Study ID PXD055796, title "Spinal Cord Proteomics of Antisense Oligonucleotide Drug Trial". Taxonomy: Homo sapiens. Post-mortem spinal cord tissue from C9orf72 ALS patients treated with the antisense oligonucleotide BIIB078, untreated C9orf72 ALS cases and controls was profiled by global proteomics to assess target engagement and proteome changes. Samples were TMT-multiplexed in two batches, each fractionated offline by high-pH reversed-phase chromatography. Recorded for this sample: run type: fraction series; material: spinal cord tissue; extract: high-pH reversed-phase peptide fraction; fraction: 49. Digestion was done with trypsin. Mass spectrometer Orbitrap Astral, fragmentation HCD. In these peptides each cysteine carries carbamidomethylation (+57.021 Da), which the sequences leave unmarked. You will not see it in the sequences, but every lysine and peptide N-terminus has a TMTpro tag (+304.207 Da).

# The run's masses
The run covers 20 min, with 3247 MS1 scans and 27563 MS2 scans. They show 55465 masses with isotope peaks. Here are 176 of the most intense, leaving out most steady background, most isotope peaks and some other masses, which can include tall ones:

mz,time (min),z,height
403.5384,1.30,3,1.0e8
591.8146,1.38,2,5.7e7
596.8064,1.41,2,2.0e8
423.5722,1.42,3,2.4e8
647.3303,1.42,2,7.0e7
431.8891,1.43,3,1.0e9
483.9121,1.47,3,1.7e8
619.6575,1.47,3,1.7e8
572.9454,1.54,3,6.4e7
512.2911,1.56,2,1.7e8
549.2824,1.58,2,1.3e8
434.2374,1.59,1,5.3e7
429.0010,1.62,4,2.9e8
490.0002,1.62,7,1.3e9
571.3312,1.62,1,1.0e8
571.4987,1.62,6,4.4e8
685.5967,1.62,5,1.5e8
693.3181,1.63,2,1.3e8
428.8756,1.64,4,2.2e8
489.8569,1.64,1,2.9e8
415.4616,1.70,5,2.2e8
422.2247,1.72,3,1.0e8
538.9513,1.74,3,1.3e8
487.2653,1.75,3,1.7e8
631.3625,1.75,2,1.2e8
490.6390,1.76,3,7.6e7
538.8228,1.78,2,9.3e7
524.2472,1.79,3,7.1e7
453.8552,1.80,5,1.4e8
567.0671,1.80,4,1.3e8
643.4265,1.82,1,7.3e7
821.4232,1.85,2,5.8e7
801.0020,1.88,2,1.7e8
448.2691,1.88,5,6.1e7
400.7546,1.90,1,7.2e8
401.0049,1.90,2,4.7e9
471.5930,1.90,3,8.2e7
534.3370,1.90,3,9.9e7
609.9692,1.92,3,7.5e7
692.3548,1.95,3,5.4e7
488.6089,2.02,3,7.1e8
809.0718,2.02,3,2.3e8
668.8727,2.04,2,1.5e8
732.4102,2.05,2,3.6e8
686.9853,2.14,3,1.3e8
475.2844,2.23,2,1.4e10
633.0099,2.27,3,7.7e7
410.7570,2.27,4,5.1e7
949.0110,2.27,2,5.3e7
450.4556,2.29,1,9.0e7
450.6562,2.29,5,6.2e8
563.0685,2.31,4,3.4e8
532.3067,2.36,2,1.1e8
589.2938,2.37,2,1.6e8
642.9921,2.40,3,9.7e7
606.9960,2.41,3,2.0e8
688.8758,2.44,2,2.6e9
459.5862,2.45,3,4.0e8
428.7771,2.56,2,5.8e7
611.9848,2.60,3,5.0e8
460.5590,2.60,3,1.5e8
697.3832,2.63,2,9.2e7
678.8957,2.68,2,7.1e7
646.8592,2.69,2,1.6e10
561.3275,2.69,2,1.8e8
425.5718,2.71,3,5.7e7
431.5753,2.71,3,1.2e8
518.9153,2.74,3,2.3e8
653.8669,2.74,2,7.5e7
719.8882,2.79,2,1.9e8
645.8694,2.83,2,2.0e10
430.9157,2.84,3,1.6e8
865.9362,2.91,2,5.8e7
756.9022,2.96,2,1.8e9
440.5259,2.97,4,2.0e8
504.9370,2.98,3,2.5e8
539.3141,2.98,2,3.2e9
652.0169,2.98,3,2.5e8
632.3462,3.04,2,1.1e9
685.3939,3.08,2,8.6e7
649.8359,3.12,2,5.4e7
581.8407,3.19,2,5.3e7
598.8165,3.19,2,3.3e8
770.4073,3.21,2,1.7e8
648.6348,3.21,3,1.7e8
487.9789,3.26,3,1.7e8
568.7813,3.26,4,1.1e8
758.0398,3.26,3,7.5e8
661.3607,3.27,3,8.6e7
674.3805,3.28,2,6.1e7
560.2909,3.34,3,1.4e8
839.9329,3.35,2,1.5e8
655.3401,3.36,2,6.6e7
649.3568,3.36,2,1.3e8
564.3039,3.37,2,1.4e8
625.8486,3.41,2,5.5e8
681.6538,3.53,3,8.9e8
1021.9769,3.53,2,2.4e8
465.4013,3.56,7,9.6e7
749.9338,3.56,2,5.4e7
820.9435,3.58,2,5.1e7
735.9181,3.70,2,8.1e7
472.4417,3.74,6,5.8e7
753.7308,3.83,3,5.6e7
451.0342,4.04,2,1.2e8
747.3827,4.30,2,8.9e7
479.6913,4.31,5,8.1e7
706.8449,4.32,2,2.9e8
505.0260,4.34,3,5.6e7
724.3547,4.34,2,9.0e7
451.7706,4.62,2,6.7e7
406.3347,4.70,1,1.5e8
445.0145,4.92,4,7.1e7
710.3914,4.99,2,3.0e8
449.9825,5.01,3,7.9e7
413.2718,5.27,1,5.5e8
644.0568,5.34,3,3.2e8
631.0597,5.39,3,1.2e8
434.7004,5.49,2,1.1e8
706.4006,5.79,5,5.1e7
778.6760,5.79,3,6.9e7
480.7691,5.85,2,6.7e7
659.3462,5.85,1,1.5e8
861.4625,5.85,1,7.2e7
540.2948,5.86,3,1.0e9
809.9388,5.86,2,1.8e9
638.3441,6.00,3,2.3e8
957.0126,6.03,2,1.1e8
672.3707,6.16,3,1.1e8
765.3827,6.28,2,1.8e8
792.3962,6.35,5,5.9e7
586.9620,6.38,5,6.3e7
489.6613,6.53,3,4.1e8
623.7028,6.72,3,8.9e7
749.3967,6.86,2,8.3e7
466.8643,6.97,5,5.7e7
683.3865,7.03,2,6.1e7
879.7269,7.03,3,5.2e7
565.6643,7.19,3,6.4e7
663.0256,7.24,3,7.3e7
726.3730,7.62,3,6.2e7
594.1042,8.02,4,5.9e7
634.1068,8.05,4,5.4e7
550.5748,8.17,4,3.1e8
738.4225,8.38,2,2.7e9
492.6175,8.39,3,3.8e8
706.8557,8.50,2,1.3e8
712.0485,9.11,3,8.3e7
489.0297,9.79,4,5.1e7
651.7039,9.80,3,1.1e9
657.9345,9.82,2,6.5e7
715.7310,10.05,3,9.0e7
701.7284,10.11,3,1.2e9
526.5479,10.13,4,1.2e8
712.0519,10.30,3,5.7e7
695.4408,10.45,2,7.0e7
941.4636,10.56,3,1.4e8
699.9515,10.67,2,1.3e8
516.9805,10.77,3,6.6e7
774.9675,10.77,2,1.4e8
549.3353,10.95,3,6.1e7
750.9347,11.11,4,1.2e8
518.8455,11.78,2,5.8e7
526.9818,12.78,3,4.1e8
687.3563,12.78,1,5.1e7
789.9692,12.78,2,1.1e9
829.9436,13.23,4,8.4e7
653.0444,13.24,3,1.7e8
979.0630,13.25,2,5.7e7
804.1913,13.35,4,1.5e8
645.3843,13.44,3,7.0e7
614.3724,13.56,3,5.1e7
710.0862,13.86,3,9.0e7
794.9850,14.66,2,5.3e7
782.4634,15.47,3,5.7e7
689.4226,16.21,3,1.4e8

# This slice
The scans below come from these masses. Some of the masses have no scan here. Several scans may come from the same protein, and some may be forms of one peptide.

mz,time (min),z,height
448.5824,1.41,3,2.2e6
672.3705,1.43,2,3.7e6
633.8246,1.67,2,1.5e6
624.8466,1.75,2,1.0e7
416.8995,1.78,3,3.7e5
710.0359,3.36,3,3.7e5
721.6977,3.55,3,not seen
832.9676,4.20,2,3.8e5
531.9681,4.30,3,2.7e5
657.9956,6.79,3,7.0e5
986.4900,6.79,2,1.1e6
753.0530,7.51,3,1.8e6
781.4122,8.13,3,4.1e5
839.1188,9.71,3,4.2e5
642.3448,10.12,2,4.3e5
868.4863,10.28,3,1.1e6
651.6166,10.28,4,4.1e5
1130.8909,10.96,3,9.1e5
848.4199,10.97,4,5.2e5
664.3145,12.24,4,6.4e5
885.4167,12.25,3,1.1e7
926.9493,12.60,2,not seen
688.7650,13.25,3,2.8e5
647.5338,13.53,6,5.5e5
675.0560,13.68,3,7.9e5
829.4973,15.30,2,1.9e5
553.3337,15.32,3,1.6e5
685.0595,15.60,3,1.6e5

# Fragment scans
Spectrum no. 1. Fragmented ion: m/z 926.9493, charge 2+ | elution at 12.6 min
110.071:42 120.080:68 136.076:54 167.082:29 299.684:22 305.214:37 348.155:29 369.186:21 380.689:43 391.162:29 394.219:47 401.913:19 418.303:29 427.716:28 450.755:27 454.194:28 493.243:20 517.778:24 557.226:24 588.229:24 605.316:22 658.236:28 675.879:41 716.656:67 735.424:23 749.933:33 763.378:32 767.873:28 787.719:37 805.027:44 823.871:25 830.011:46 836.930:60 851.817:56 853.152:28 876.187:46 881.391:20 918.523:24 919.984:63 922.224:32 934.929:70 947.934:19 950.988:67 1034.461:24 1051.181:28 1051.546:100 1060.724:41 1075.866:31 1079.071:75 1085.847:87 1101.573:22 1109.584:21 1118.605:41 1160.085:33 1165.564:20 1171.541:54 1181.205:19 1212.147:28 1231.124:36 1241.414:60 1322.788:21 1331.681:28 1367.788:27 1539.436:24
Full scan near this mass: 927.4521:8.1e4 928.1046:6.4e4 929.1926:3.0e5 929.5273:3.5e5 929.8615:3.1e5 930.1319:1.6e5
Peak labels:
y4	588.229
b3 +DGQ	605.316
b6 +VTL	918.523
b8 +AE	1118.605
b8-NH3	1101.573
imm(F)	120.080
imm(Y)	136.076
whole tag	305.214
Possible identities:
* DGQVTLAEFQDYY, low
Protein: Calcyphosin (CAPS, Q13938), if the peptide is right

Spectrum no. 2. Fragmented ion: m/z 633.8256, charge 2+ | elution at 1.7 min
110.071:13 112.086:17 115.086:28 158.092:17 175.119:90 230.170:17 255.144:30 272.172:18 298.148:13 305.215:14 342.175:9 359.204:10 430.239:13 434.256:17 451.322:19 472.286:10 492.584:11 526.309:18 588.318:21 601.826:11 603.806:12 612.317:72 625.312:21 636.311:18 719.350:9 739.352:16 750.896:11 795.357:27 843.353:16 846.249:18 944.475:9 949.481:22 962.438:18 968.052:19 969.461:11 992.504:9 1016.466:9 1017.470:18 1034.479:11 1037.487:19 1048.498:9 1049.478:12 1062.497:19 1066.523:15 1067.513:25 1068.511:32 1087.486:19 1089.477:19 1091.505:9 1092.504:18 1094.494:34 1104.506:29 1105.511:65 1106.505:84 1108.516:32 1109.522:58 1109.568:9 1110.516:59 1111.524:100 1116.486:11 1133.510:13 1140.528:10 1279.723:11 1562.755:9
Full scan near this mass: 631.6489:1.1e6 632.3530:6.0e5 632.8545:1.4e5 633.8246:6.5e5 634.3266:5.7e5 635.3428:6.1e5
Peak labels:
y1 +R	175.119
y2 +P	272.172
y3 +S	359.204
y4 +L	472.286
y6 +SC	719.350
b1 +E	434.256
b4 +NSC	795.357
y1-NH3	158.092
y2-NH3	255.144
y3-NH3	342.175
parent-NH3++	625.312
imm(R-NH3)	112.086
whole tag	305.215
Possible identities:
* ENSCLSPR, very high
Protein: Dedicator of cytokinesis protein 4 (DOCK4, Q8N1I0)

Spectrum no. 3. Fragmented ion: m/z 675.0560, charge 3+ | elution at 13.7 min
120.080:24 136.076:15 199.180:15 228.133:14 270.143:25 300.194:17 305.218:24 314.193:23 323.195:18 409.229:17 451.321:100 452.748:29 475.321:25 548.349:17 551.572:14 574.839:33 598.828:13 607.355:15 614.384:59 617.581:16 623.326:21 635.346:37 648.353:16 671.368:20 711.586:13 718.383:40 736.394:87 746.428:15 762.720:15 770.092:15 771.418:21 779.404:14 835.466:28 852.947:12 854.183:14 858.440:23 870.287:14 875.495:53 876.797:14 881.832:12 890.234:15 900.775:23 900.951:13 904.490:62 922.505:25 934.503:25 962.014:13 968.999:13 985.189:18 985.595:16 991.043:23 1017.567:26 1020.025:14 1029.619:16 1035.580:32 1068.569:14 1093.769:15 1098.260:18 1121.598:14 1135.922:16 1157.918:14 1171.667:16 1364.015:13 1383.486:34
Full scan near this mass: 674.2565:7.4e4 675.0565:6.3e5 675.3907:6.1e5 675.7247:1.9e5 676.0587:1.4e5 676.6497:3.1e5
Peak labels:
y1 +K	451.321
y2 +Y	614.384
y4 +NF	875.495
b2 +IG	475.321
b3 +C	635.346
b4 +T	736.394
b5 +V	835.466
b6 +S	922.505
b7 +L	1035.580
y7-NH3	1171.667
b4-H2O	718.383
b6-H2O	904.490
b7-H2O	1017.567
a3	607.355
internal-LN	228.133
internal-VSL	300.194
imm(F)	120.080
imm(Y)	136.076
Possible identities:
* IGCTVSLLNFYK, very high
Protein: Dedicator of cytokinesis protein 4 (DOCK4, Q8N1I0)

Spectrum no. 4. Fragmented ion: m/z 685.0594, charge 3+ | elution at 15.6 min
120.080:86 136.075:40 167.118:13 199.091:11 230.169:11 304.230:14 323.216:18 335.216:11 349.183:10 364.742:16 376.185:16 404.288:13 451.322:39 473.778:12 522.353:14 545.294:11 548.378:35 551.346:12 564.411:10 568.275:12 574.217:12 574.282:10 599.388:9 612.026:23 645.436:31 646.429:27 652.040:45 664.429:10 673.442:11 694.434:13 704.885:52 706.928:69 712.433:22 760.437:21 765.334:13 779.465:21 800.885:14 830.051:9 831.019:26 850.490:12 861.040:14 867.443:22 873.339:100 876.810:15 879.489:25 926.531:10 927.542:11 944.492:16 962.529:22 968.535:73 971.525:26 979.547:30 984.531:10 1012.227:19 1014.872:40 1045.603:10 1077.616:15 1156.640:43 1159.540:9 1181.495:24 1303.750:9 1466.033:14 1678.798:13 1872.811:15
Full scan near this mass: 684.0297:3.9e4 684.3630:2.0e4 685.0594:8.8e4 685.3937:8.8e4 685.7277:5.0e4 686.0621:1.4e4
Peak labels:
y1 +K	451.322
y2 +P	548.378
y3 +P	645.436
y3++	323.216
b1 +V	404.288
b2 +F	551.346
b3 +L	664.429
b4 +D	779.465
b5 +F	926.531
b3-H2O	646.429
b7-H2O	1156.640
internal-FLD	376.185
imm(F)	120.080
imm(Y)	136.075
b5 isotope	927.542
Possible identities:
* VFLDFFTYAPPK, very high
Protein: Pumilio homolog 3 (PUM3, Q15397)

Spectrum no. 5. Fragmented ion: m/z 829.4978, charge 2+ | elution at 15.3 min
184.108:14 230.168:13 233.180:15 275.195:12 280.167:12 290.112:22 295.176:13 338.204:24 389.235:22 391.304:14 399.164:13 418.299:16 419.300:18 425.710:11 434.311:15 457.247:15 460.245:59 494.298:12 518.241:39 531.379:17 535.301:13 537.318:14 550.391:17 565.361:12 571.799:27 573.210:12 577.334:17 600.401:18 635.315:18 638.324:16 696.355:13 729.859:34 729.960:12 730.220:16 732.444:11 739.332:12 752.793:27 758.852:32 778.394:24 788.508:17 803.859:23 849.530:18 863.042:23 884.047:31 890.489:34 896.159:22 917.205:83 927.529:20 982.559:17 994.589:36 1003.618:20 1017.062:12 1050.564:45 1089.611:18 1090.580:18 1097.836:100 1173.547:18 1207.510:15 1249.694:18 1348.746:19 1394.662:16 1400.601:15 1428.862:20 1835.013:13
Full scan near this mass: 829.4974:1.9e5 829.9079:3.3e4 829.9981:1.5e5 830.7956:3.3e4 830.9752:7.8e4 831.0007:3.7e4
Peak labels:
y2 +VK	550.391
b1 +L	418.299
b2 +L	531.379
b3-H2O	600.401
b7-H2O	1090.580
Possible identities:
* LLSMLMDVK, high
Protein: Rho GTPase-activating protein 10 (ARHGAP10, A1A4S6)

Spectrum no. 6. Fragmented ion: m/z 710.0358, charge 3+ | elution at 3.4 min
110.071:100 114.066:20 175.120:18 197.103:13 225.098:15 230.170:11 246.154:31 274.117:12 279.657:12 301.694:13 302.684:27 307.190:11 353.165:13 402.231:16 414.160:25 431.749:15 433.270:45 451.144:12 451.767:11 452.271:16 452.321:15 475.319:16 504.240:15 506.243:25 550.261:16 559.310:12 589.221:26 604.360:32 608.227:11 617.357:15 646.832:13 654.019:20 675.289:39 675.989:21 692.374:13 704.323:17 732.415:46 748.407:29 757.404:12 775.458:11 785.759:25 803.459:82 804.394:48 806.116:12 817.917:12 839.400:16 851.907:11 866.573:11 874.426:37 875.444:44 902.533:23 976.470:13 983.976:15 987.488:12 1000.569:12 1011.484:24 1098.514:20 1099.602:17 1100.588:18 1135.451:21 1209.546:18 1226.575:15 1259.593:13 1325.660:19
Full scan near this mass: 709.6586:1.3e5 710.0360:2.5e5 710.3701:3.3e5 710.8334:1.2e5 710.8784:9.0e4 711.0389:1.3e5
Peak labels:
y1 +R	175.120
y2 +A	246.154
y4 +EE	504.240
y6 +AE	704.323
y8 +AV	874.426
y9 +H	1011.484
y9++	506.243
y10 +S	1098.514
y11 +Q	1226.575
y12 +V	1325.660
b2 +GI	475.319
b3 +E	604.360
b4 +Q	732.415
b5 +A	803.459
b6 +V	902.533
b12++	748.407
y11-NH3	1209.546
b8-H2O	1099.602
b8-NH3	1100.588
a5	775.458
internal-SH-CO	197.103
internal-SH	225.098
imm(H)	110.071
Possible identities:
* GIEQAVQSHAVAEEEAR, very high
Protein: MICOS complex subunit MIC60 (IMMT, Q16891)

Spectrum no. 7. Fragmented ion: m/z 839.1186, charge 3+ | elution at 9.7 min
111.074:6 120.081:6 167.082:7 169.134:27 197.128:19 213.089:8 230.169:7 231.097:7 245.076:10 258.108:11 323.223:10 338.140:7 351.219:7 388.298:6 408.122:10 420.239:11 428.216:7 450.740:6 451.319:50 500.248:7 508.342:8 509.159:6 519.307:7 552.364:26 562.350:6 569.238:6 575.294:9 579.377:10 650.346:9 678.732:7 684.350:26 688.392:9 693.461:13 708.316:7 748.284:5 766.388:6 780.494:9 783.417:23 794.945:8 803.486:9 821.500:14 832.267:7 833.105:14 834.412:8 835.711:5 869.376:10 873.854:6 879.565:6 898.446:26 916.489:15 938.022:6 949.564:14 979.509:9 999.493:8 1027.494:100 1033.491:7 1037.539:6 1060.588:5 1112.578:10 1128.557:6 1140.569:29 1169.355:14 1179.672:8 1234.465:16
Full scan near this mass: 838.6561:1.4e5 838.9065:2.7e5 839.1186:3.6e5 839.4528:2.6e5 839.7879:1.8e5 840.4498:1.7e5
Peak labels:
y1 +K	451.319
y2 +Q	579.377
y4 +EL	821.500
y5 +Q	949.564
y7 +TE	1179.672
y9++ +PV	688.392
y13++	916.489
b3 +SYE	684.350
b4 +V	783.417
b5 +D	898.446
b6 +E	1027.494
b7 +L	1140.569
y2-NH3	562.350
y4-H2O	803.486
y6-H2O	1060.588
a6	999.493
a7	1112.578
parent-H2O+++	833.105
internal-PV-CO	169.134
internal-PV	197.128
internal-TE	231.097
internal-DE	245.076
internal-EQ	258.108
Possible identities:
* SYEVDELPVTEQELQK, very high
Protein: Intermembrane lipid transfer protein VPS13D (VPS13D, Q5THJ4)

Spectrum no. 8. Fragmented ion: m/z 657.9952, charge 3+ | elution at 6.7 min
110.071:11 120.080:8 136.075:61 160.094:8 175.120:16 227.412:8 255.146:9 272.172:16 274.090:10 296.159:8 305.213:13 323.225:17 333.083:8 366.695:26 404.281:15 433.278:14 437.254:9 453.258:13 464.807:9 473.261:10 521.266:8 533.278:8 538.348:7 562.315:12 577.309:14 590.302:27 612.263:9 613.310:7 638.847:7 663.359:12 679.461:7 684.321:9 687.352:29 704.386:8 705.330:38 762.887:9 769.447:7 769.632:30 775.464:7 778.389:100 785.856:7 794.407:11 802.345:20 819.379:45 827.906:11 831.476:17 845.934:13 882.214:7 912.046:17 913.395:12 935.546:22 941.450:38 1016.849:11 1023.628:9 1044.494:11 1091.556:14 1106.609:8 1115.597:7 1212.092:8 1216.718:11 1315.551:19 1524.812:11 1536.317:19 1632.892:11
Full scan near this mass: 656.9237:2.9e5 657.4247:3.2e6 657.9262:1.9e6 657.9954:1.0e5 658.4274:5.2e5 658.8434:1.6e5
Peak labels:
y1 +R	175.120
y2 +P	272.172
y4 +FN	533.278
y5 +G	590.302
y6 +N[Deamidated]	705.330
y7 +N	819.379
b1 +Q	433.278
b2 +E	562.315
b3 +T	663.359
b4 +D	778.389
b5 +Y	941.450
y2-NH3	255.146
y7-NH3	802.345
imm(F)	120.080
imm(Y)	136.075
whole tag	305.213
Possible identities:
* QETDYVLNN[Deamidated]GFNPR, very high
Protein: 1-phosphatidylinositol 4,5-bisphosphate phosphodiesterase delta-3 (PLCD3, Q8N3E9)

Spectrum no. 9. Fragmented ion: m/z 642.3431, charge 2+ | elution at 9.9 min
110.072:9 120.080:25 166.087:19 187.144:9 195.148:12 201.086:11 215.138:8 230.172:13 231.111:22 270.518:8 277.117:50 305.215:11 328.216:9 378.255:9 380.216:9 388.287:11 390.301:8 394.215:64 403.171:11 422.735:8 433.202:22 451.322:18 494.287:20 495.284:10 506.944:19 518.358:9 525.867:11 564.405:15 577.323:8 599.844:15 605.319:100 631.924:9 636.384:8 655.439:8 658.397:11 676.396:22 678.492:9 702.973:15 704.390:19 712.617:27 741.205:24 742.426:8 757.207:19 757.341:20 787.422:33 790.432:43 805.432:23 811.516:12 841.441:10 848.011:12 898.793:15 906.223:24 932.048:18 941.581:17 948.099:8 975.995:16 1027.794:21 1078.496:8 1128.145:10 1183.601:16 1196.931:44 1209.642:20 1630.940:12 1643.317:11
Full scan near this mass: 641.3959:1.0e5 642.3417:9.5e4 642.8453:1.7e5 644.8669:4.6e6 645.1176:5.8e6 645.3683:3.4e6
Peak labels:
y1 +F	166.087
b3 +DGQ	605.319
b4 +V	704.390
b5 +T	805.432
y2-H2O	277.117
b5-H2O	787.422
a3	577.323
a4	676.396
imm(F)	120.080
whole tag	305.215
Possible identities:
* DGQVTLAEF, very high
Protein: Calcyphosin (CAPS, Q13938)

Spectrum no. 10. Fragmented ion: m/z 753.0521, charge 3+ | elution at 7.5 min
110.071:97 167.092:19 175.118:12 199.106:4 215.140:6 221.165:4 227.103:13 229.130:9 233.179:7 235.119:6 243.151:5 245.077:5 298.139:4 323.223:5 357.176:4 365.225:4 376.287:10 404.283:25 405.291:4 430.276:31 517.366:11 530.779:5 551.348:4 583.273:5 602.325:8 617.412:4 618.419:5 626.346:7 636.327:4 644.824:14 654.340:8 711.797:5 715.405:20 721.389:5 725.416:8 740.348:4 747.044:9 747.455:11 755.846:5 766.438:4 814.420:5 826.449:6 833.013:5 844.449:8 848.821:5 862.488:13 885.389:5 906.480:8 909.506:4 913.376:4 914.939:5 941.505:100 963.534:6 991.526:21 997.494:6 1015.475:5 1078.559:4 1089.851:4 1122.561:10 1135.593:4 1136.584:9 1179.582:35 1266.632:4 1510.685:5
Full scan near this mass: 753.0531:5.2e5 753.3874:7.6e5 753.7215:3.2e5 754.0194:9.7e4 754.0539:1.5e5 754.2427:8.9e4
Peak labels:
y1 +R	175.118
y4 +AIA	430.276
y6 +GD	602.325
y7 +I	715.405
y8 +E	844.449
y9 +P	941.505
y10 +H	1078.559
y11 +G	1135.593
y12 +M	1266.632
y14 +DE	1510.685
y14++	755.846
b1 +V	404.283
b2 +L	517.366
b3 +T	618.419
b4 +E	747.455
b5 +D	862.488
b6 +E	991.526
b7 +M	1122.561
b8 +G	1179.582
y2-NH3	229.130
y8-H2O	826.449
y10-H2O++	530.779
b16-H2O++	997.494
a1	376.287
a6	963.534
parent-H2O+++	747.044
internal-PE-CO	199.106
internal-LT	215.140
internal-PE	227.103
internal-HP	235.119
internal-ED	245.077
internal-IGDA	357.176
internal-PEIGDA	583.273
imm(H)	110.071
Possible identities:
* VLTEDEMGHPEIGDAIAR, very high
Protein: Farnesyl pyrophosphate synthase (FDPS, P14324)

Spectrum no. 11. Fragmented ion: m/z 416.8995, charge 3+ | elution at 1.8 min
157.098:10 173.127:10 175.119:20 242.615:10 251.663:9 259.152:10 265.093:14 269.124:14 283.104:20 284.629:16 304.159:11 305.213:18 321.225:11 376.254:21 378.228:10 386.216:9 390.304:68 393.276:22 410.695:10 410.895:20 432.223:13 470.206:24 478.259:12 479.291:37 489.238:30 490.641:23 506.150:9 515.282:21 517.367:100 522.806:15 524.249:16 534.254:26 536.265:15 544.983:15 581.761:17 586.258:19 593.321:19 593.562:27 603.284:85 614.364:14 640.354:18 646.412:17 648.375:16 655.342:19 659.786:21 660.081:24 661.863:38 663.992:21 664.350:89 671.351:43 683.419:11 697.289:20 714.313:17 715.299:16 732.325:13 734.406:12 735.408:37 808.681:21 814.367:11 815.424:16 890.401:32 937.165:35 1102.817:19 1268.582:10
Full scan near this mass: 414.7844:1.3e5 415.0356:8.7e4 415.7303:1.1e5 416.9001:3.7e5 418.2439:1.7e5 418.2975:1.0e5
Peak labels:
y1 +R	175.119
y2 +E	304.159
y3 +Q	432.223
y4 +G	489.238
y5 +N	603.284
y6 +E	732.325
b2 +IV	517.367
b3 +E	646.412
y5-NH3	586.258
y6-H2O	714.313
y6-NH3	715.299
y7-NH3	814.367
a1	390.304
parent-H2O+++	410.895
whole tag	305.213
Possible identities:
* IVENGQER, very high
Protein: DnaJ homolog subfamily B member 6 (DNAJB6, O75190) (or a close relative)

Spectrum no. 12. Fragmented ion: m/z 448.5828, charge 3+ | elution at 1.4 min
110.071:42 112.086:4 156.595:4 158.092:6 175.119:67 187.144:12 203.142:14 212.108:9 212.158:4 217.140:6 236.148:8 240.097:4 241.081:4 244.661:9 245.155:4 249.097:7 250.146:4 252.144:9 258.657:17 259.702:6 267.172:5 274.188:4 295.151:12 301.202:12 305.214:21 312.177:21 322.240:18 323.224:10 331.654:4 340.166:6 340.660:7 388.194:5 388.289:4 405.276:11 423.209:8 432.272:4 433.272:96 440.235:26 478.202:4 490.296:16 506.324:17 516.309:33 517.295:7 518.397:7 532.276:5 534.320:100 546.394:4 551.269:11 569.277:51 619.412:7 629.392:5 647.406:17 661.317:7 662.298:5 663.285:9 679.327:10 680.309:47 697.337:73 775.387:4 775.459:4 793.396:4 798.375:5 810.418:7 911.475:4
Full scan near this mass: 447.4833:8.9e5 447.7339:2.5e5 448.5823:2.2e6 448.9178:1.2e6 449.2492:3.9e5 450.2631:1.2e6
Peak labels:
y1 +R	175.119
y2 +H	312.177
y2++	156.595
y3 +Q	440.235
y4 +E	569.277
y5 +Q	697.337
y6 +L	810.418
y7 +T	911.475
b1 +Q	433.272
b2 +T	534.320
b3 +L	647.406
b4 +Q	775.459
y1-NH3	158.092
y2-NH3	295.151
y3-NH3	423.209
y3-NH3++	212.108
y4-H2O	551.269
y5-H2O	679.327
y5-NH3	680.309
y5-H2O++	340.166
y5-NH3++	340.660
y6-NH3	793.396
b2-H2O	516.309
b2-NH3	517.295
b3-H2O	629.392
a1	405.276
a2	506.324
a3	619.412
imm(H)	110.071
imm(R-NH3)	112.086
whole tag	305.214
Possible identities:
* QTLQEQHR, very high
Protein: Pleckstrin homology domain-containing family A member 7 (PLEKHA7, Q6IQ23)

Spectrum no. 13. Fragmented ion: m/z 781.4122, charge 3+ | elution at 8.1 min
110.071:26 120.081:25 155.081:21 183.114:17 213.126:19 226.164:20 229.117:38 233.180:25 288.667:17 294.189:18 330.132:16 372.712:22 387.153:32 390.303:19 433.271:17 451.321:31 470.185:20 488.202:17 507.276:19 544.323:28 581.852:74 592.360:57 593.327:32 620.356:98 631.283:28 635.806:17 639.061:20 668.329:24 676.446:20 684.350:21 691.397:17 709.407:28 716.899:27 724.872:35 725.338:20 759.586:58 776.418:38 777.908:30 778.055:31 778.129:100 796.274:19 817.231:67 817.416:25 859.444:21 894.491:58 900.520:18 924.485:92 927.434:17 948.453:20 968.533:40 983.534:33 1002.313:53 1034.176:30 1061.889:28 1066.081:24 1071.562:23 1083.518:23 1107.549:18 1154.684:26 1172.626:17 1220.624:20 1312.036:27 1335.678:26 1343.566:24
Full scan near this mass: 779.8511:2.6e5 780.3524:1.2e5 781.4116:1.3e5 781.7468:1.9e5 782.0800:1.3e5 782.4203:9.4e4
Peak labels:
y1 +K	451.321
y1++	226.164
y3 +EE	709.407
y5 +NA	894.491
b2 +DS	507.276
b3 +L	620.356
b8	1107.549
b9 +L	1220.624
b10 +D	1335.678
y3-H2O	691.397
a3	592.360
Possible identities:
* DSLPSSDTLDLNAEEK, very high
Protein: [F-actin]-monooxygenase MICAL3 (MICAL3, Q7RTP6)

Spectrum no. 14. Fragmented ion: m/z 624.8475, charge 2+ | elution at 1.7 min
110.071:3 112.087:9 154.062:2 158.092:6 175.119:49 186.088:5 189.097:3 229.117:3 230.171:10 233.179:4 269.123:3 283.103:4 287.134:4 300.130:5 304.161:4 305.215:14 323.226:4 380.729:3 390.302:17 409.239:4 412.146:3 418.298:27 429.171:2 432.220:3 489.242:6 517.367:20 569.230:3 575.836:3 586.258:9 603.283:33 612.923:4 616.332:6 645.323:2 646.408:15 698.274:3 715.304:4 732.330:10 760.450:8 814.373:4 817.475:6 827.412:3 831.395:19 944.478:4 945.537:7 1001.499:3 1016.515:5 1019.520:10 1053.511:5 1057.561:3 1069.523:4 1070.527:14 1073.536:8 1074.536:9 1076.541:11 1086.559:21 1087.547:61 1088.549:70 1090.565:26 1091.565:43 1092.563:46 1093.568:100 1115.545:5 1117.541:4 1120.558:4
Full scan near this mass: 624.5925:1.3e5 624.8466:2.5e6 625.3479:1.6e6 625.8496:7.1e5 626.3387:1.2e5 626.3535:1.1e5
The same neutral mass as scan 11, in a different charge state and at about the same time. The peaks in common include that scan's b2, b3, y1, y2, y3, y4, y5 and y6.
Peak labels:
y1 +R	175.119
y2 +E	304.161
y3 +Q	432.220
y4 +G	489.242
y5 +N	603.283
y6 +E	732.330
y7 +V	831.395
b1 +I	418.298
b2 +V	517.367
b3 +E	646.408
b4 +N	760.450
b5 +G	817.475
b6 +Q	945.537
y1-NH3	158.092
y2-NH3	287.134
y5-NH3	586.258
y6-NH3	715.304
y7-NH3	814.373
a1	390.302
parent-NH3++	616.332
internal-NGQ	300.130
internal-ENGQ	429.171
imm(R-NH3)	112.087
whole tag	305.215
Possible identities:
* IVENGQER, very high
Protein: DnaJ homolog subfamily B member 6 (DNAJB6, O75190) (or a close relative)

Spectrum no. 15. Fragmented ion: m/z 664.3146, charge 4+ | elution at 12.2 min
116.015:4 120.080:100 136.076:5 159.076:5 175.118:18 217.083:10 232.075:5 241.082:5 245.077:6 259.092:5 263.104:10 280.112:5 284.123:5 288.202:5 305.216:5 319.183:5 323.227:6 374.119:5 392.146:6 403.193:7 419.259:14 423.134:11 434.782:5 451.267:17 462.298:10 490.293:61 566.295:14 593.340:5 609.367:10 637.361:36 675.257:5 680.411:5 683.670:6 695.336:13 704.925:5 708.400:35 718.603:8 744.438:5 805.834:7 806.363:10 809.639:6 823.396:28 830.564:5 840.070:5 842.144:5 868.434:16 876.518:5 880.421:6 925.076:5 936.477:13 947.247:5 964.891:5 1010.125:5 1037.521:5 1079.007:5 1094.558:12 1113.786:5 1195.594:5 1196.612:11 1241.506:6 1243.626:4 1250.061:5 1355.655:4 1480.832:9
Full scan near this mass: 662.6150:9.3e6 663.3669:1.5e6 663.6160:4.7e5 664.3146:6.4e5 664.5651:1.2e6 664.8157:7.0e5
Peak labels:
y1 +R	175.118
y2 +L	288.202
y3 +Y	451.267
y4 +D	566.295
y5 +E	695.336
y6 +Q	823.396
y7 +I	936.477
y8 +T	1037.521
y9 +G	1094.558
y10 +T	1195.594
b1 +N	419.259
b2 +A	490.293
b3 +F	637.361
b4 +A	708.400
b5 +C	868.434
y6-NH3	806.363
y6-H2O++	403.193
a2	462.298
a3	609.367
internal-TG	159.076
internal-DE-CO	217.083
internal-AC	232.075
internal-EE-H2O	241.082
internal-DE	245.077
internal-EE	259.092
internal-FD	263.104
internal-DEE	374.119
internal-FDE	392.146
internal-CFD	423.134
imm(F)	120.080
imm(Y)	136.076
whole tag	305.216
Possible identities:
* NAFACFDEEATGTIQEDYLR, very high
Protein: Myosin regulatory light chain 12A (MYL12A, P19105) (or a close relative)

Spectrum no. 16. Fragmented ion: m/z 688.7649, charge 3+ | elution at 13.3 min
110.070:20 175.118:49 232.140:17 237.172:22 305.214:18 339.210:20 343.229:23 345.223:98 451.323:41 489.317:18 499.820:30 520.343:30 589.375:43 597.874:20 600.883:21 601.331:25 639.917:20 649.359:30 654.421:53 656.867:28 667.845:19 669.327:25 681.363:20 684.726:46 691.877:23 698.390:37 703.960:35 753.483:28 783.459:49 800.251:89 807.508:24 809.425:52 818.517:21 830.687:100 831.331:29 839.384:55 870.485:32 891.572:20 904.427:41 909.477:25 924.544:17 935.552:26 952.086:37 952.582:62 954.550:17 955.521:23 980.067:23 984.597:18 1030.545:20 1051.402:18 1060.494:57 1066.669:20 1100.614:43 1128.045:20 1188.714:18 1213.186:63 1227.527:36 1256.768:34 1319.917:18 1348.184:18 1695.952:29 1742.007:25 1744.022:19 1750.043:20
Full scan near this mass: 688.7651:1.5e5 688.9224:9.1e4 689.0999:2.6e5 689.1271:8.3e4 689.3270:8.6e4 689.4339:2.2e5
Peak labels:
y1 +R	175.118
y2 +G	232.140
y3 +L	345.223
y10	1066.669
b3++ +FKN	499.820
b5++ +PV	597.874
b6++ +L	654.421
b7++ +V	703.960
b8++ +V	753.483
y9-NH3	952.582
b5-NH3++	589.375
whole tag	305.214
Possible identities:
* FKNPVLVVVDLGR, very high
Protein: Intermembrane lipid transfer protein VPS13D (VPS13D, Q5THJ4)

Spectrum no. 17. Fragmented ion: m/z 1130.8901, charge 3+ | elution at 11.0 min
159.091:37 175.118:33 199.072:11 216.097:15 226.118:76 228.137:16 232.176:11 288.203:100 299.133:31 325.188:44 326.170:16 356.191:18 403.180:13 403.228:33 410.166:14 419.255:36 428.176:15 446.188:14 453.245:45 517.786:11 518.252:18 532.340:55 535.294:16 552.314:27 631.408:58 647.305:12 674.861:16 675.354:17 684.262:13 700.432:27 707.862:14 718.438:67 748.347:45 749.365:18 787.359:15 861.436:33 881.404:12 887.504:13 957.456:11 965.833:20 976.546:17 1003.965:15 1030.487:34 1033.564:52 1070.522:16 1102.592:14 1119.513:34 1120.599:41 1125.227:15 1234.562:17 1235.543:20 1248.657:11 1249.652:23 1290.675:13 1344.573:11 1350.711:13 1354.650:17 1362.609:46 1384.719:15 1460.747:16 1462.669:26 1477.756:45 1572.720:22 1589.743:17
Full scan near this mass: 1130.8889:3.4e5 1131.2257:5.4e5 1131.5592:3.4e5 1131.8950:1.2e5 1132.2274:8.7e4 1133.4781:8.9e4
Peak labels:
y1 +R	175.118
y2 +L	288.203
y3 +D	403.228
y4 +D	518.252
y5 +E	647.305
y6 +T	748.347
y7 +I	861.436
y9 +EE	1119.513
y10 +D	1234.562
y11 +Q	1362.609
y13 +QV	1589.743
y16++ +PQV	957.456
b1 +N	419.255
b2 +L	532.340
b3 +V	631.408
b4 +S	718.438
b6 +WE	1033.564
b7 +S	1120.599
b8 +Q	1248.657
b10 +TQ	1477.756
y11-H2O	1344.573
y13-NH3	1572.720
y21-NH3++	1235.543
b4-H2O	700.432
b5-NH3	887.504
b7-H2O	1102.592
b10-NH3	1460.747
parent-NH3+++	1125.227
internal-SQ	216.097
internal-QP	226.118
internal-PQV	325.188
internal-QVQ	356.191
internal-ESQT	446.188
internal-QPQV	453.245
internal-PQVQV	552.314
imm(W)	159.091
Possible identities:
* NLVSWESQTQPQVQVQDEEITEDDLR, very high
Protein: Syntaxin-7 (STX7, O15400)

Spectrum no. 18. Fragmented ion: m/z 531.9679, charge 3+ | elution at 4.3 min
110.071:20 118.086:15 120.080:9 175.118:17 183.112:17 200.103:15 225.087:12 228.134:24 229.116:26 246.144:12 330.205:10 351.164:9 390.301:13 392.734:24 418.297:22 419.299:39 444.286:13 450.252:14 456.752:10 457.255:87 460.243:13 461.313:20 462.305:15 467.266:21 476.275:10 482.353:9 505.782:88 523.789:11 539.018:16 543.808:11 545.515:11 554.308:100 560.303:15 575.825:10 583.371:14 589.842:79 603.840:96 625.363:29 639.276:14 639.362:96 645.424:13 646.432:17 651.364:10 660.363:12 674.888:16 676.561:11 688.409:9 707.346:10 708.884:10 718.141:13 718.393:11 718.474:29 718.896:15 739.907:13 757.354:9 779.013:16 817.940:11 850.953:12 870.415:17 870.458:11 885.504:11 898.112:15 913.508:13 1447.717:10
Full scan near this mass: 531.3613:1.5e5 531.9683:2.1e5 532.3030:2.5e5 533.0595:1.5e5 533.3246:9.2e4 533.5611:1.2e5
Peak labels:
y1 +V	118.086
y2 +Q	246.144
b1 +R	461.313
b4++ +PPE	392.734
b5 +E	913.508
b5++	457.255
b6++ +P	505.782
b7++ +P	554.308
b8++ +V	603.840
b9++ +A	639.362
b10++ +A	674.888
y2-H2O	228.134
y2-NH3	229.116
a5	885.504
internal-AQ	200.103
Possible identities:
* RPPEEPPVAAQV, very high
Protein: 1-phosphatidylinositol 4,5-bisphosphate phosphodiesterase delta-3 (PLCD3, Q8N3E9)

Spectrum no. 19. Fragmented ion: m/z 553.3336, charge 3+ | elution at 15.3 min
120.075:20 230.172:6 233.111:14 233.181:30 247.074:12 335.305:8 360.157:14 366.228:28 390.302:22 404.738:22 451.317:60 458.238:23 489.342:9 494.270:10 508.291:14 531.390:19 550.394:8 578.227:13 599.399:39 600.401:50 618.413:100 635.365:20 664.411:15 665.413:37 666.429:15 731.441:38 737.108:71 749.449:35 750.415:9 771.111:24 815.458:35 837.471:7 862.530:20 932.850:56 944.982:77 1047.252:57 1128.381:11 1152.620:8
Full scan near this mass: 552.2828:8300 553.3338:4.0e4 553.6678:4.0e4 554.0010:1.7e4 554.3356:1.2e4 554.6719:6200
Peak labels:
y1 +K	451.317
y2 +V	550.394
y3 +D	665.413
b2 +LL	531.390
b3 +S	618.413
b4 +M	749.449
b5 +L	862.530
b3-H2O	600.401
b4-H2O	731.441
a1	390.302
internal-LMD	360.157
Possible identities:
* LLSMLMDVK, very high
Protein: Rho GTPase-activating protein 10 (ARHGAP10, A1A4S6)

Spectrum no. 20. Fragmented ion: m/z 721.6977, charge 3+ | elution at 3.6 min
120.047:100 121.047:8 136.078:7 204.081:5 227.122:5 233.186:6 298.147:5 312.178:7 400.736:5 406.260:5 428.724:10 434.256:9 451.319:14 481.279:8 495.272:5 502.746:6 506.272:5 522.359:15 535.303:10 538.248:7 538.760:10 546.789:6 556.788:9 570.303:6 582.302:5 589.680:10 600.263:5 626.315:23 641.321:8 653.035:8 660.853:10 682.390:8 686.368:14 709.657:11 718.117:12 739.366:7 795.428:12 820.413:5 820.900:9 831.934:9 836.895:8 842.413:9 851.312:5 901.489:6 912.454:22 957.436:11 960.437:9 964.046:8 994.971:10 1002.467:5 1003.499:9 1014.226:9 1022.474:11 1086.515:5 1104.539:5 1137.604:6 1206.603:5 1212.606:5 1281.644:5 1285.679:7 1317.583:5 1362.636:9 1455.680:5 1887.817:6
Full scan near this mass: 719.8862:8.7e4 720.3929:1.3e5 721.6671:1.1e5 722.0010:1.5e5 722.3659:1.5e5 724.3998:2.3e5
Peak labels:
y6	686.368
y8 +PE	912.454
y12	1362.636
b6++	495.272
b8++ +FD	626.315
b10++ +PE	739.366
b11++ +Y	820.900
b15++	994.971
y5-NH3	506.272
imm(Y)	136.078
Possible identities:
* RQPDSTFDPEYPGPPR, moderate
Protein: 1-phosphatidylinositol 4,5-bisphosphate phosphodiesterase delta-3 (PLCD3, Q8N3E9), if the peptide is right

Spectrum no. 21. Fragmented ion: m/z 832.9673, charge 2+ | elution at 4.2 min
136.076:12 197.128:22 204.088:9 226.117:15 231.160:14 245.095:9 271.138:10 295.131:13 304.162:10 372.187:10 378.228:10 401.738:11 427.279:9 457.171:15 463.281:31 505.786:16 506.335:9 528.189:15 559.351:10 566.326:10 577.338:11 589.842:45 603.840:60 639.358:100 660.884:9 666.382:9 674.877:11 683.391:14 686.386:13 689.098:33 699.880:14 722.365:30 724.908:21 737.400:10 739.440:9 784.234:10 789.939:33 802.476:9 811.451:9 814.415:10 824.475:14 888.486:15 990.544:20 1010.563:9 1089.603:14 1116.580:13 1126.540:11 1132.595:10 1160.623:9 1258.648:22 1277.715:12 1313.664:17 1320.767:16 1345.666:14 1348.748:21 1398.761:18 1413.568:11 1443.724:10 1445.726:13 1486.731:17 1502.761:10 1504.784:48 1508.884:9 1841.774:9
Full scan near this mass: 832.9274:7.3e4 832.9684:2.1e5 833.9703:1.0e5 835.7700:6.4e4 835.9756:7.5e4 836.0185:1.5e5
Peak labels: none
Possible identities: no peptide assigned

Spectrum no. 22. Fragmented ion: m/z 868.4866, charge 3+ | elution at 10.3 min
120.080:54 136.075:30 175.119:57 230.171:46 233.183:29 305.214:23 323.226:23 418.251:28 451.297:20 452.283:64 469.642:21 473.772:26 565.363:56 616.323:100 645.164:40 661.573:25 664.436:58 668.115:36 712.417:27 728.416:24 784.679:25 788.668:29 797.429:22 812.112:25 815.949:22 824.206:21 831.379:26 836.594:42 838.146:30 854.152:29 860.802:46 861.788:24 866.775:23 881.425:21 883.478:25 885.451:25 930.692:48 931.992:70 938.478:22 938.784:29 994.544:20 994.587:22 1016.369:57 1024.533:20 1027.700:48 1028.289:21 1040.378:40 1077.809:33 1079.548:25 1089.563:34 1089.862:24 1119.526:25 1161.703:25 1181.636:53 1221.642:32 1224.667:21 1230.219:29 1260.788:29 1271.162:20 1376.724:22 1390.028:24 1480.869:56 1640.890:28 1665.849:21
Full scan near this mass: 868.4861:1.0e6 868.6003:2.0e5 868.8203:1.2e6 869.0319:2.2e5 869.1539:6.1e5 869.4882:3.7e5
Peak labels:
y1 +R	175.119
y5	616.323
y7 +LK	1161.703
y8 +V	1260.788
y9++ +Y	712.417
y10 +G	1480.869
y11 +C	1640.890
b1 +F	452.283
b2 +L	565.363
b3 +V	664.436
b12++	994.587
imm(F)	120.080
imm(Y)	136.075
whole tag	305.214
Possible identities:
* FLVNGQCGYVLKPACLR, very high
Protein: 1-phosphatidylinositol 4,5-bisphosphate phosphodiesterase delta-3 (PLCD3, Q8N3E9)

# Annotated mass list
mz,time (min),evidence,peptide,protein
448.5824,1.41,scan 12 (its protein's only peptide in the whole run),QTLQEQHR,PLEKHA7 (rests on one peptide)
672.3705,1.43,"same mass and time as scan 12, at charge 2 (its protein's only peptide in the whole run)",QTLQEQHR,PLEKHA7 (rests on one peptide)
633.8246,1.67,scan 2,ENSCLSPR,DOCK4
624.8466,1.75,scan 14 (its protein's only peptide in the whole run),IVENGQER,DNAJB6 (or a close relative) (rests on one peptide)
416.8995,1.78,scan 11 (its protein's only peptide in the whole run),IVENGQER,DNAJB6 (or a close relative) (rests on one peptide)
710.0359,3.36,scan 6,GIEQAVQSHAVAEEEAR,IMMT
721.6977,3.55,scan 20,RQPDSTFDPEYPGPPR (uncertain),"PLCD3, if the peptide is right"
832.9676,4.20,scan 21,unassigned,-
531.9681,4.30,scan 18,RPPEEPPVAAQV,PLCD3
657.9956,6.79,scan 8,QETDYVLNN[Deamidated]GFNPR,PLCD3
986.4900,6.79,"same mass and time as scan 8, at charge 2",QETDYVLNN[Deamidated]GFNPR,PLCD3
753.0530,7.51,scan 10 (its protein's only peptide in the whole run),VLTEDEMGHPEIGDAIAR,FDPS (rests on one peptide)
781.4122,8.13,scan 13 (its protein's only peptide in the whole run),DSLPSSDTLDLNAEEK,MICAL3 (rests on one peptide)
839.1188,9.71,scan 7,SYEVDELPVTEQELQK,VPS13D
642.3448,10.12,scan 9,DGQVTLAEF,CAPS
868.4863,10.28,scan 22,FLVNGQCGYVLKPACLR,PLCD3
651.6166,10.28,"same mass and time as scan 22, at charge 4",FLVNGQCGYVLKPACLR,PLCD3
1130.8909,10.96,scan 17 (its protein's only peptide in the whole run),NLVSWESQTQPQVQVQDEEITEDDLR,STX7 (rests on one peptide)
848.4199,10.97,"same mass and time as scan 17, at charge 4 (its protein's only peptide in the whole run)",NLVSWESQTQPQVQVQDEEITEDDLR,STX7 (rests on one peptide)
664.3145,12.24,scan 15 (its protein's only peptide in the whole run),NAFACFDEEATGTIQEDYLR,MYL12A (or a close relative) (rests on one peptide)
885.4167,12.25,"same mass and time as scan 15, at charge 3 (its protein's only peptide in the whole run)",NAFACFDEEATGTIQEDYLR,MYL12A (or a close relative) (rests on one peptide)
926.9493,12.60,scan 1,DGQVTLAEFQDYY (only a guess),"CAPS, if the peptide is right"
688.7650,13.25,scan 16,FKNPVLVVVDLGR,VPS13D
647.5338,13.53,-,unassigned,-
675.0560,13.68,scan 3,IGCTVSLLNFYK,DOCK4
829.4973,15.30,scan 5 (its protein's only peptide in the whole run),LLSMLMDVK,ARHGAP10 (rests on one peptide)
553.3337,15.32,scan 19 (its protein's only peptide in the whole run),LLSMLMDVK,ARHGAP10 (rests on one peptide)
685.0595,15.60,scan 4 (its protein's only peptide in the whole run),VFLDFFTYAPPK,PUM3 (rests on one peptide)

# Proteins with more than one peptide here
- Scans 2 and 3: 2 peptides of Dedicator of cytokinesis protein 4 (DOCK4, Q8N1I0). These scans cover residues 1179-1190 and 1712-1719 of its 1966 residues.
- Scans 7 and 16: 2 peptides of Intermembrane lipid transfer protein VPS13D (VPS13D, Q5THJ4). These scans cover residues 726-738 and 3802-3817 of its 4388 residues.
- Scans 8, 18 and 22: 3 peptides of 1-phosphatidylinositol 4,5-bisphosphate phosphodiesterase delta-3 (PLCD3, Q8N3E9). These scans cover residues 11-22, 628-644 and 702-715 of its 789 residues. Scan 20 may belong here too.